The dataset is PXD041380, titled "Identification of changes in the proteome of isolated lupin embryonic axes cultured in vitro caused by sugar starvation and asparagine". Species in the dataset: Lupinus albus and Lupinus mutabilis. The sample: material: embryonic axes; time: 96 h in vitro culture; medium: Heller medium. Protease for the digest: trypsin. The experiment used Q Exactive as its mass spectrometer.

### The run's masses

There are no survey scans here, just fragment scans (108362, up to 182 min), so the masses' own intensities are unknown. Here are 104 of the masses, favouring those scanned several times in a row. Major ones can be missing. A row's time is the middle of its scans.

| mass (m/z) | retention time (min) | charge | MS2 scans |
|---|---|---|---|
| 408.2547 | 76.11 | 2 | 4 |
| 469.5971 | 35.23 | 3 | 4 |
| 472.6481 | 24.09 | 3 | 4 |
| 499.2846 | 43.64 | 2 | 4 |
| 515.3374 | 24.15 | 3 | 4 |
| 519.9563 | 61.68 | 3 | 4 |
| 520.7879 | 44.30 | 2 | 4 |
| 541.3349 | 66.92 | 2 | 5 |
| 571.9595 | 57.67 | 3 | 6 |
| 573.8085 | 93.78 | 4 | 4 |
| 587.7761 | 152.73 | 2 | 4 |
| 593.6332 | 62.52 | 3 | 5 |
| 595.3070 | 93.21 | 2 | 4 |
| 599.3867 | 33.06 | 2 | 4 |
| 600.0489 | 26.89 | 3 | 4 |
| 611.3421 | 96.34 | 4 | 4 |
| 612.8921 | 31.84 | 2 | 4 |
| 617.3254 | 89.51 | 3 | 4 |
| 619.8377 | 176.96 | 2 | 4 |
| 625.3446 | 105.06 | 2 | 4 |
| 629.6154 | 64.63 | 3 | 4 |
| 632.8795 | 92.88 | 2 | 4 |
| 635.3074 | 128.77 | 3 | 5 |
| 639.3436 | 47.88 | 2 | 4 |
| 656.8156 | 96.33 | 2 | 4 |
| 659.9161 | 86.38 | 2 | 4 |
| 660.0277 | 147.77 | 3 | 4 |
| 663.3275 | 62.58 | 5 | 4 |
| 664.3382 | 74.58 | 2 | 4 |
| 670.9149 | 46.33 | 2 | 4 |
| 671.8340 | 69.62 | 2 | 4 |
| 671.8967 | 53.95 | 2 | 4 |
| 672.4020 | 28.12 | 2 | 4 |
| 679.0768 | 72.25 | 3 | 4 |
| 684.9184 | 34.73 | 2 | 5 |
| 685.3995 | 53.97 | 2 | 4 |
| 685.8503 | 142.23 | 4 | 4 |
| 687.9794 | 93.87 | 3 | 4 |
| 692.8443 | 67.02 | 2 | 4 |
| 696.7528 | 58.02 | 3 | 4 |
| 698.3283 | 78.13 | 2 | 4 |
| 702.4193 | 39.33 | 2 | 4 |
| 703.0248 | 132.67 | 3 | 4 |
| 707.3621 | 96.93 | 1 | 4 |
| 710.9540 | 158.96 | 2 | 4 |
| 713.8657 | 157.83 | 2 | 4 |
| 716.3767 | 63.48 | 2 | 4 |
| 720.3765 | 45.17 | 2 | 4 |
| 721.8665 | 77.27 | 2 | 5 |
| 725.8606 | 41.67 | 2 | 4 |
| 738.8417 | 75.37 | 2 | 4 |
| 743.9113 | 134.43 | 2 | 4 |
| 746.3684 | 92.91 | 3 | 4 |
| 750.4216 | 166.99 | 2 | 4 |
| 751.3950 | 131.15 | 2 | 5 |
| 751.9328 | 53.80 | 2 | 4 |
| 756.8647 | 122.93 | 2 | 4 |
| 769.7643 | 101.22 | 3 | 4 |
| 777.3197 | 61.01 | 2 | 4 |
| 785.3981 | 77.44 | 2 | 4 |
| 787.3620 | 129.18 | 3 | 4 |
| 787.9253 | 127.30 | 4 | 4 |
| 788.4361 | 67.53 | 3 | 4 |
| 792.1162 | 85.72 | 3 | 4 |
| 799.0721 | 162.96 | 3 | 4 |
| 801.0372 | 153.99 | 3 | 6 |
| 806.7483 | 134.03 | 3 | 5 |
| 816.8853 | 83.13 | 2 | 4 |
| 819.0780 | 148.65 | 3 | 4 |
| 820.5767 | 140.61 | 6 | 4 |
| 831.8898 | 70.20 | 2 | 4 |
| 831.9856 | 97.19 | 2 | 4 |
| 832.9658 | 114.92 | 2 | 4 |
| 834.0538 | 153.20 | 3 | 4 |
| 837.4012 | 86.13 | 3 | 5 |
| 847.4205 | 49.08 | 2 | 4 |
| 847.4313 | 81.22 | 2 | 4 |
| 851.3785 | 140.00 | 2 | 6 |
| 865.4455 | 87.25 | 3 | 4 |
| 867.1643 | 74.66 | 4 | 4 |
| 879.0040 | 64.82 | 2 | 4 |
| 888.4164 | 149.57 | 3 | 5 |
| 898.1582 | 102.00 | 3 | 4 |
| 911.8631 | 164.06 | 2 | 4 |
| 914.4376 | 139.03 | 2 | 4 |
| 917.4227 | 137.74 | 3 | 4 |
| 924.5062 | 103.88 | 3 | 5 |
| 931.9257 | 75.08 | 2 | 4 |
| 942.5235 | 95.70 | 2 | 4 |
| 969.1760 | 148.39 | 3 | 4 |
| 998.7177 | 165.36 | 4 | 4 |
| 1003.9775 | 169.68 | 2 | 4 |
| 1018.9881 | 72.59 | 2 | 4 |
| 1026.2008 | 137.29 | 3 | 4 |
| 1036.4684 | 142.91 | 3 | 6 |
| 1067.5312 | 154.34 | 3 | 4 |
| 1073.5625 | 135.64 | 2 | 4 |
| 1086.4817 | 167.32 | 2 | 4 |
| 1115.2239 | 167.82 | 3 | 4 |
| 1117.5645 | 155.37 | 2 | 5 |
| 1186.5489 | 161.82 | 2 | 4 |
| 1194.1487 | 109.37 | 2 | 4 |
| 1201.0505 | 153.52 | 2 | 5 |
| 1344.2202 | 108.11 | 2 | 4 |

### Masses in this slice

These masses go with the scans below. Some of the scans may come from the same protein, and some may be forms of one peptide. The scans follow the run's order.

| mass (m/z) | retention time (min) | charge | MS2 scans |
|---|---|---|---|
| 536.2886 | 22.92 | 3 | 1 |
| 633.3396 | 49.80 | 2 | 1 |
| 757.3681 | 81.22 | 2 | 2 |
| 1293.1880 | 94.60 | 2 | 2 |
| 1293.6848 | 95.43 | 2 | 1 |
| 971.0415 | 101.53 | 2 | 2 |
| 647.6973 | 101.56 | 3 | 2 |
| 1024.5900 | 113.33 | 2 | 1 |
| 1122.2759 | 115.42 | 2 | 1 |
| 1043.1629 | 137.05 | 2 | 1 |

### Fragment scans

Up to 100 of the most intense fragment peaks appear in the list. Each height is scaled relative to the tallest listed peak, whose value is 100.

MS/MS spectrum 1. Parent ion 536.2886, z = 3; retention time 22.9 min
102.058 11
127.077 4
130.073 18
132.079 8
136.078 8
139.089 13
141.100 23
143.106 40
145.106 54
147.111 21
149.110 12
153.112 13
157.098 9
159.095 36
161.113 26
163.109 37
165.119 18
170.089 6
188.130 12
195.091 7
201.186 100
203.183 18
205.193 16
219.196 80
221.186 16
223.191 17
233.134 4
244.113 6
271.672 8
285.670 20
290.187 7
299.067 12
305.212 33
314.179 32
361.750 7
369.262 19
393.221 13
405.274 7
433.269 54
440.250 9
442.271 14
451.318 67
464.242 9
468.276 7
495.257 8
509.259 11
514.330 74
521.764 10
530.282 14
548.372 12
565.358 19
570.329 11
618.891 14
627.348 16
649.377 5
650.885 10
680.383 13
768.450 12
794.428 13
Best match: (+304.21)-QHGWNDGGK(+304.21) - near certain
Protein: Putative Arf GTPase activating protein (Lalb_Chr05g0216051, A0A6A4QHV7, Lupinus albus)
Annotation: b2^2 (285.67); whole tag (305.21); b3^2 (314.18); a1 (405.27); b1 (433.27); y1 (451.32); b5^2 (464.24); b6^2 (521.76); precursor-H2O^3 (530.28); y3 (565.36); b2 (570.33); b3 (627.35); y4 (680.38); y5 (794.43)

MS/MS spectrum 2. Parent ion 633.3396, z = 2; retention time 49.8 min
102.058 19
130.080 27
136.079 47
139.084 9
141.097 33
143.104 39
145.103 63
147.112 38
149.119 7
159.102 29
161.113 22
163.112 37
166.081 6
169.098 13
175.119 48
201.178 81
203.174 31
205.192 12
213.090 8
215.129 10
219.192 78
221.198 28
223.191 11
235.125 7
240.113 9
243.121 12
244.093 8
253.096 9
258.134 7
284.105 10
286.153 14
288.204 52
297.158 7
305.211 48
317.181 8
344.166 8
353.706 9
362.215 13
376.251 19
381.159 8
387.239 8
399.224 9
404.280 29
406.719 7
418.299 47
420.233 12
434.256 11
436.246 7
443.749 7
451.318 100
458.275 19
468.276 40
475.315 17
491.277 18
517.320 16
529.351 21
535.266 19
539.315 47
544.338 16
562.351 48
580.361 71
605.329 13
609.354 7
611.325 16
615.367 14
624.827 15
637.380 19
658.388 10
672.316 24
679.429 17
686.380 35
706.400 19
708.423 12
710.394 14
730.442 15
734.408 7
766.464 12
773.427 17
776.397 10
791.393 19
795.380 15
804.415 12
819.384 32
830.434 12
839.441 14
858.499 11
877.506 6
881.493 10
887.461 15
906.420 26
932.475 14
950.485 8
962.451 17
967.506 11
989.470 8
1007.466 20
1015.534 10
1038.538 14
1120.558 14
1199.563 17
Best match: none found
Part of the spectrum fits: (+304.21)-YAFSGGQDSVEK(+304.21), 3+, precursor 632.67. Ions: y1 (451.32); b2 (539.32); y2 (580.36); y3 (679.43); b3 (686.38); y4 (766.46); b5 (830.43); y5 (881.49); b6 (887.46)

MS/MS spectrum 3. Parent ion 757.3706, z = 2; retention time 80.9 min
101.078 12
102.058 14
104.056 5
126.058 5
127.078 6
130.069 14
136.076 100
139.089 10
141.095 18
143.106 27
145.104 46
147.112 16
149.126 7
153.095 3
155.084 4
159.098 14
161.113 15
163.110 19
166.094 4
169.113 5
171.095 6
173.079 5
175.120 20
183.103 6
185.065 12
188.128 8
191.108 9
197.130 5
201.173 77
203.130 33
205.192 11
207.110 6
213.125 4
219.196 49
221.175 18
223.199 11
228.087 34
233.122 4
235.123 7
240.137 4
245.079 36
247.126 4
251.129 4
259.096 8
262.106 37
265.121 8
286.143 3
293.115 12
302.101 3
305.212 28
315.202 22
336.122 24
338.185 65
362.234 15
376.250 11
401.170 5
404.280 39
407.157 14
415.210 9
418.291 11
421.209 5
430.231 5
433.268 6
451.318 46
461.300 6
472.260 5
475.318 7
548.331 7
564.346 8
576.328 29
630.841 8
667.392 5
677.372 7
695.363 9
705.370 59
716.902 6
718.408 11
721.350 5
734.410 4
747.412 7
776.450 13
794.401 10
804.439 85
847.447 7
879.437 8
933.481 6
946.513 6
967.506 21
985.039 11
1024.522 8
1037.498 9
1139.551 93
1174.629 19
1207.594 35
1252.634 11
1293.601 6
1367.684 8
Best match: (+304.21)-VGDEVYGDINE - near certain
Protein: Enoyl reductase (ER) domain-containing protein (LLUT_LOCUS19, A0AAV1VPP2, Lupinus luteus)
Annotation: imm. Y (136.08); y2-NH3 (245.08); y2 (262.11); whole tag (305.21); b1 (404.28); b2 (461.30); a3 (548.33); b3 (576.33); a4 (677.37); b4 (705.37); b5 (804.44); b6 (967.51); b7 (1024.52); b8 (1139.55); b9 (1252.63)

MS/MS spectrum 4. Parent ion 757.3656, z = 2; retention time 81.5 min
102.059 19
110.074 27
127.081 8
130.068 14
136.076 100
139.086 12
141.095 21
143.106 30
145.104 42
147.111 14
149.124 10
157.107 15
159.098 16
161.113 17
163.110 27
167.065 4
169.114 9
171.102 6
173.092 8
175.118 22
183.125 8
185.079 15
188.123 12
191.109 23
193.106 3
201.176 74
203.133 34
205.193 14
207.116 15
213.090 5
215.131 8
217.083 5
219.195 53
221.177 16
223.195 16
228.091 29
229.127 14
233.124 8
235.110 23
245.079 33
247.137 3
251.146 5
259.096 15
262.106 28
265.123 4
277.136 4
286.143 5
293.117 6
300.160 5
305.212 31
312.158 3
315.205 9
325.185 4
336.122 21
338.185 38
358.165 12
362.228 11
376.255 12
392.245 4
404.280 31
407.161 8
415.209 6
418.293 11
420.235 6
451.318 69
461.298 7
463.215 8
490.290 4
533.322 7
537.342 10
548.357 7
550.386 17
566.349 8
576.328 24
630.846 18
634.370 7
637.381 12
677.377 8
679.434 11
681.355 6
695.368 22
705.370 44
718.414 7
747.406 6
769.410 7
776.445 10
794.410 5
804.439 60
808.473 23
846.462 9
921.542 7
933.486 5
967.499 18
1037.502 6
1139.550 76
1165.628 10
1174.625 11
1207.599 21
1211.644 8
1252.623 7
The same precursor as scan 3. Recurring here: that scan's b2, b3, b4, b5, b6, b8, b9 and y2.
Best match: (+304.21)-VGDEVYGDINE - near certain
Protein: Enoyl reductase (ER) domain-containing protein (LLUT_LOCUS19, A0AAV1VPP2, Lupinus luteus)
Annotation: imm. Y (136.08); y2-NH3 (245.08); y2 (262.11); whole tag (305.21); b1 (404.28); b2 (461.30); b3 (576.33); a4 (677.38); b4 (705.37); a5 (776.45); b5 (804.44); b6 (967.50); b8 (1139.55); b9 (1252.62)

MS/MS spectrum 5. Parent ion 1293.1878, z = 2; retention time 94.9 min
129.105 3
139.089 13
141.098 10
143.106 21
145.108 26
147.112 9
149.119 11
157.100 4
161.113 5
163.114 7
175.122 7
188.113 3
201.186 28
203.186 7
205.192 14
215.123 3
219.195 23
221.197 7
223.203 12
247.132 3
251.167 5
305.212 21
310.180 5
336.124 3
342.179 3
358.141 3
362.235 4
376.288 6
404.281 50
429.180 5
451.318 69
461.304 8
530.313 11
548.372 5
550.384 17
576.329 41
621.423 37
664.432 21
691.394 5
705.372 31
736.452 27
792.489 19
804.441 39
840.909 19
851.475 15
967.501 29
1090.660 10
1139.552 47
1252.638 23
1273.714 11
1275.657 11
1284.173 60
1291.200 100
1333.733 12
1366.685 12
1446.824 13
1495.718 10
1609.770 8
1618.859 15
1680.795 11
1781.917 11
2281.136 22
Best match: unknown

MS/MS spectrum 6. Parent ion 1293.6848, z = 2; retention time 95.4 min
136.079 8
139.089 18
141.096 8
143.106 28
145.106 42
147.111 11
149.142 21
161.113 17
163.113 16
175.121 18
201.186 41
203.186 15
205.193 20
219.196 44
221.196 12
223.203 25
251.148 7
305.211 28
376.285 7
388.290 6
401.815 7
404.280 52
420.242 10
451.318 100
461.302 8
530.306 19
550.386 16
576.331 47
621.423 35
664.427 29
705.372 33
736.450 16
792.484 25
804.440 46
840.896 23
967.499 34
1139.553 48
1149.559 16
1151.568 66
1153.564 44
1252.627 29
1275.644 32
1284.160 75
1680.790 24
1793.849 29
Best match: (+304.21)-VGDEVYGDIN(+0.98)EIAIQNVK(+304.21) as its M+1 isotope - likely; else (+304.21)-VGDEVYGDIN(+0.98)EIAIQ(+0.98)NVK(+304.21) - long shot
A deamidated peptide is hard to tell from a heavier isotope of the unmodified one.
Protein: Enoyl reductase (ER) domain-containing protein (LLUT_LOCUS19, A0AAV1VPP2, Lupinus luteus)
Annotation under the best match: imm. Y (136.08); whole tag (305.21); a1 (376.29); b1 (404.28); y1 (451.32); b2 (461.30); y2 (550.39); b3 (576.33); y3 (664.43); b4 (705.37); y4 (792.48); b5 (804.44); b6 (967.50); b8 (1139.55); b9 (1252.63)

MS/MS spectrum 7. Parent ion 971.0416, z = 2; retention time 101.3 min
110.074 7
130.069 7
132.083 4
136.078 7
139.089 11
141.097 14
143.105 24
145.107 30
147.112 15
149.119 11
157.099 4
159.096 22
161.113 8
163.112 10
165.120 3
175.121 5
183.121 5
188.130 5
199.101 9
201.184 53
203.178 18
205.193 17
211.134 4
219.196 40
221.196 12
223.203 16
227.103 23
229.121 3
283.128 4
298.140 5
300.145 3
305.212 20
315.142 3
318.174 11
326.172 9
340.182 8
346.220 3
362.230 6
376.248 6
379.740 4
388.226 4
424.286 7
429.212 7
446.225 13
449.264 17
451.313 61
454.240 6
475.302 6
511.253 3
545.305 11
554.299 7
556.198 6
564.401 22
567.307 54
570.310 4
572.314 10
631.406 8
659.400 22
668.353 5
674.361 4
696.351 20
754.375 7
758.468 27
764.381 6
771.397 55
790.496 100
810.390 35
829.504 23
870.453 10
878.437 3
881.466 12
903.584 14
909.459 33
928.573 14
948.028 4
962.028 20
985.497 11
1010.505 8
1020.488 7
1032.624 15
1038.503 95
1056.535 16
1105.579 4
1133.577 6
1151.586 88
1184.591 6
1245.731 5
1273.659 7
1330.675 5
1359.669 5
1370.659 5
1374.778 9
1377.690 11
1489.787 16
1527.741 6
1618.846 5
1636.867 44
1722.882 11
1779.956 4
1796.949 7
Best match: (+304.21)-FDENVEIPEIK(+304.21) - near certain
Protein: Enoyl reductase (ER) domain-containing protein (LLUT_LOCUS19, A0AAV1VPP2, Lupinus luteus)
Annotation: int(PE) (227.10); whole tag (305.21); a1 (424.29); y1 (451.31); y2 (564.40); b2 (567.31); a3 (668.35); b3 (696.35); y4 (790.50); b4 (810.39); a5 (881.47); y5 (903.58); b5 (909.46); precursor-H2O^2 (962.03); a6 (1010.51); b6-H2O (1020.49); y6 (1032.62); b6 (1038.50); b7-H2O (1133.58); b7 (1151.59); y8 (1245.73); b9-H2O (1359.67); y9 (1374.78); b9 (1377.69); y10 (1489.79)

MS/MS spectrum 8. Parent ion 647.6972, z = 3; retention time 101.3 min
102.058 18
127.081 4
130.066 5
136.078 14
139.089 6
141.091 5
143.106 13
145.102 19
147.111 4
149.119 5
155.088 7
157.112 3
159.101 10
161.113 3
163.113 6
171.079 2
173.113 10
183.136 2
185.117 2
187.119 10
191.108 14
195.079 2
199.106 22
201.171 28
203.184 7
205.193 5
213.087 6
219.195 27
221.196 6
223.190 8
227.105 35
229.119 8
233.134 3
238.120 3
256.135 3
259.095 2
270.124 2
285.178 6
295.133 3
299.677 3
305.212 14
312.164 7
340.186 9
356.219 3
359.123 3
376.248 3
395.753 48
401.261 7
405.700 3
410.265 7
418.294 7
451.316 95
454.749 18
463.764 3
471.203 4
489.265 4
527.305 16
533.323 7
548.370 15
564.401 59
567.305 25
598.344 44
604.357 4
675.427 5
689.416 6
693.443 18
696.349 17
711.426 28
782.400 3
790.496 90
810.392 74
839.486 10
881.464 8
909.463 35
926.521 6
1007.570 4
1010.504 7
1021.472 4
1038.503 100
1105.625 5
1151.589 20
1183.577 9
Same neutral mass as scan 7, in a different charge state and at about the same time. Shared peaks include that scan's b3, b4, b5, b6, b7, y1, y2 and y4.
Best match: (+304.21)-FDENVEIPEIK(+304.21) - near certain
Protein: Enoyl reductase (ER) domain-containing protein (LLUT_LOCUS19, A0AAV1VPP2, Lupinus luteus)
Annotation: int(VE) (229.12); whole tag (305.21); int(EIP) (340.19); y4^2 (395.75); y1 (451.32); y2 (564.40); b2 (567.31); y3-H2O (675.43); y3 (693.44); b3 (696.35); a4 (782.40); y4 (790.50); b4 (810.39); a5 (881.46); b5 (909.46); a6 (1010.50); b6-NH3 (1021.47); b6 (1038.50); b7 (1151.59)

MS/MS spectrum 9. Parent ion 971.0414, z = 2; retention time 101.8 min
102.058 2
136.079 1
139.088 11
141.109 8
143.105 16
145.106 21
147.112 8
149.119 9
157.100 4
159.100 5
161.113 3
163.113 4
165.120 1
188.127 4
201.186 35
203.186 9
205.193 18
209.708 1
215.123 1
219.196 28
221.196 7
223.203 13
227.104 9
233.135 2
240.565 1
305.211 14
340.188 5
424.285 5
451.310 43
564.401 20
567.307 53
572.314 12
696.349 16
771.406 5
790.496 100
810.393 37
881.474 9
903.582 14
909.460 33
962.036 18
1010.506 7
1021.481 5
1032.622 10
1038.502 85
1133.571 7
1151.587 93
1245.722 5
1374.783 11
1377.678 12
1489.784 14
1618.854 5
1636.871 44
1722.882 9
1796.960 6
Same precursor as scan 7. The peaks in common include scan 7's b7, b9, y2, y4, y5, y6, y8 and y9.
Best match: (+304.21)-FDENVEIPEIK(+304.21) - near certain
Protein: Enoyl reductase (ER) domain-containing protein (LLUT_LOCUS19, A0AAV1VPP2, Lupinus luteus)
Annotation: whole tag (305.21); int(EIP) (340.19); a1 (424.29); y2 (564.40); b2 (567.31); b3 (696.35); y4 (790.50); b4 (810.39); y5 (903.58); b5 (909.46); precursor-H2O^2 (962.04); a6 (1010.51); b6-NH3 (1021.48); y6 (1032.62); b6 (1038.50); b7-H2O (1133.57); b7 (1151.59); y8 (1245.72); y9 (1374.78); b9 (1377.68)

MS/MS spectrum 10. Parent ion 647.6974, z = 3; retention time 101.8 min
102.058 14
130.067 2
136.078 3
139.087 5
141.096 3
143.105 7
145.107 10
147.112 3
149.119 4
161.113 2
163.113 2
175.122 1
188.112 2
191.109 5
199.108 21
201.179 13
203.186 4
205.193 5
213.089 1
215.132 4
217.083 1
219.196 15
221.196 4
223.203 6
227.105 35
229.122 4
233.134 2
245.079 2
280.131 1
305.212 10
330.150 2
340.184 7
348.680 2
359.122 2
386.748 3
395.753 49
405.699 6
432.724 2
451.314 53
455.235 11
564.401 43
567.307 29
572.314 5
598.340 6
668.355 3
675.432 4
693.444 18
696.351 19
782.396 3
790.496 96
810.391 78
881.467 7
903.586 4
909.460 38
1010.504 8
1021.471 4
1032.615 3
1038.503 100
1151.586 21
Same precursor as scan 8. Recurring here: that scan's b5, b6, b7, y1, y2, y3, y4 and y4^2.
Best match: (+304.21)-FDENVEIPEIK(+304.21) - near certain
Protein: Enoyl reductase (ER) domain-containing protein (LLUT_LOCUS19, A0AAV1VPP2, Lupinus luteus)
Annotation: whole tag (305.21); int(EIP) (340.18); int(DEN) (359.12); y4-H2O^2 (386.75); y4^2 (395.75); y1 (451.31); y2 (564.40); b2 (567.31); a3 (668.36); y3-H2O (675.43); y3 (693.44); b3 (696.35); a4 (782.40); y4 (790.50); b4 (810.39); a5 (881.47); y5 (903.59); b5 (909.46); a6 (1010.50); b6-NH3 (1021.47); y6 (1032.62); b6 (1038.50); b7 (1151.59)

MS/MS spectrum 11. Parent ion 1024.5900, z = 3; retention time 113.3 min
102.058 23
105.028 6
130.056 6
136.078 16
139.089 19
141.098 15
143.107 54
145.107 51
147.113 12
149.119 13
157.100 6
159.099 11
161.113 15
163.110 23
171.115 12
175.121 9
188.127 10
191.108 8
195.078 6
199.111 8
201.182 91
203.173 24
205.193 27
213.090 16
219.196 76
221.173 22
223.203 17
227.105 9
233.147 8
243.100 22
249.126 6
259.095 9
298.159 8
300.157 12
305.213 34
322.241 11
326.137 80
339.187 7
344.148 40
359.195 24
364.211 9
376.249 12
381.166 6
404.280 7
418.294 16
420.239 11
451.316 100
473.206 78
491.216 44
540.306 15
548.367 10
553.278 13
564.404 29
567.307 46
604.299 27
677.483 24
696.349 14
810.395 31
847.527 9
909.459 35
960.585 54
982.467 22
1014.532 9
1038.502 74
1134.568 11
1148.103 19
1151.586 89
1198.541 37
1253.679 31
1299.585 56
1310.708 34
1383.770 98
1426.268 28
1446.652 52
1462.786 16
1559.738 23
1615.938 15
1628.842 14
Best match: (+304.21)-FDENVEIPEIK(+304.21)EDQVLIK(+304.21) as its M+1 isotope - near certain
Protein: Enoyl reductase (ER) domain-containing protein (LLUT_LOCUS19, A0AAV1VPP2, Lupinus luteus)
Annotation: whole tag (305.21); y1 (451.32); y2 (564.40); b2 (567.31); y3 (677.48); b3 (696.35); b4 (810.40); y9^2 (847.53); b5 (909.46); y11^2 (960.59); b6 (1038.50); b7-NH3 (1134.57); b14^2 (1148.10); b7 (1151.59); b17^2 (1310.71)

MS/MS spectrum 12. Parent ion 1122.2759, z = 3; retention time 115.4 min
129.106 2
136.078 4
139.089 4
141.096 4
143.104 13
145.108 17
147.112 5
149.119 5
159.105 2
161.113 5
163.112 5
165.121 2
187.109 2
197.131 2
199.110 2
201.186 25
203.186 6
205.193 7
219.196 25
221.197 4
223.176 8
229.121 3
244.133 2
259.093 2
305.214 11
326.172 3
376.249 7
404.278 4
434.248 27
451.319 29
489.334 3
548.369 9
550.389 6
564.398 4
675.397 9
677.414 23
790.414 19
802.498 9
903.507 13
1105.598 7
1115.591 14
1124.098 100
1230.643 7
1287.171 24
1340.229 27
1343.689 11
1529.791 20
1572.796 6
Best match: (+304.21)-ELGADLPIDYTK(+304.21)ENFEELPEK(+304.21) as its M+2 isotope - very likely
Protein: Enoyl reductase (ER) domain-containing protein (LLUT_LOCUS19, A0AAV1VPP2, Lupinus luteus)
Annotation: imm. Y (136.08); whole tag (305.21); int(DLP) (326.17); b1 (434.25); y1 (451.32); b4 (675.40); y3 (677.41); b5 (790.41); b6 (903.51); precursor-H2O^3 (1115.59); y15^2 (1230.64); b17^2 (1287.17); b18^2 (1343.69)

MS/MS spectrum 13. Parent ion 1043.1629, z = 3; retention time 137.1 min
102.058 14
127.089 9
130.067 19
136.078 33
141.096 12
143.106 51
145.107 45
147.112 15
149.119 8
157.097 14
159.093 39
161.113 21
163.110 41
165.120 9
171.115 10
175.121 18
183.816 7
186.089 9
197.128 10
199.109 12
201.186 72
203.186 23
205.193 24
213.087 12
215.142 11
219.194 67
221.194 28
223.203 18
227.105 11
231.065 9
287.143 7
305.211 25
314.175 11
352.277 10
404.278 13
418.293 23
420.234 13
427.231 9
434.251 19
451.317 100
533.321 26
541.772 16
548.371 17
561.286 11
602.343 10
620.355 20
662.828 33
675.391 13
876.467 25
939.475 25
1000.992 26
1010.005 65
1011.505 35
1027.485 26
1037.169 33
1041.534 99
Best match: no reliable match

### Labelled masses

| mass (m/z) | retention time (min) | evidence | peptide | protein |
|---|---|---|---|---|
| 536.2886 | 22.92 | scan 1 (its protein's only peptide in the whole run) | (+304.21)-QHGWNDGGK(+304.21) | Putative Arf GTPase activating protein (A0A6A4QHV7) (rests on one peptide) |
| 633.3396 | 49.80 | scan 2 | unknown | - |
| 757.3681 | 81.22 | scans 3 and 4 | (+304.21)-VGDEVYGDINE | Enoyl reductase (ER) domain-containing protein (A0AAV1VPP2) |
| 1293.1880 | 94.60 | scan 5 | unknown | - |
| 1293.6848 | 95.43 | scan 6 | (+304.21)-VGDEVYGDIN(+0.98)EIAIQNVK(+304.21) as its M+1 isotope (uncertain) | Enoyl reductase (ER) domain-containing protein (A0AAV1VPP2) |
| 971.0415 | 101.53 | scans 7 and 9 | (+304.21)-FDENVEIPEIK(+304.21) | Enoyl reductase (ER) domain-containing protein (A0AAV1VPP2) |
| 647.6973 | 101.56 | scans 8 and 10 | (+304.21)-FDENVEIPEIK(+304.21) | Enoyl reductase (ER) domain-containing protein (A0AAV1VPP2) |
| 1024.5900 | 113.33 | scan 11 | (+304.21)-FDENVEIPEIK(+304.21)EDQVLIK(+304.21) as its M+1 isotope | Enoyl reductase (ER) domain-containing protein (A0AAV1VPP2) |
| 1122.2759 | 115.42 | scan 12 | (+304.21)-ELGADLPIDYTK(+304.21)ENFEELPEK(+304.21) as its M+2 isotope | Enoyl reductase (ER) domain-containing protein (A0AAV1VPP2) |
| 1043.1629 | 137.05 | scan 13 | unknown | - |

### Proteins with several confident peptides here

- Scans 3, 4, 6, 7, 8, 9, 10, 11 and 12: 5 peptides of Enoyl reductase (ER) domain-containing protein (LLUT_LOCUS19, A0AAV1VPP2, Lupinus luteus). These scans cover residues 25-42, 91-108 and 201-221 of its 317 residues.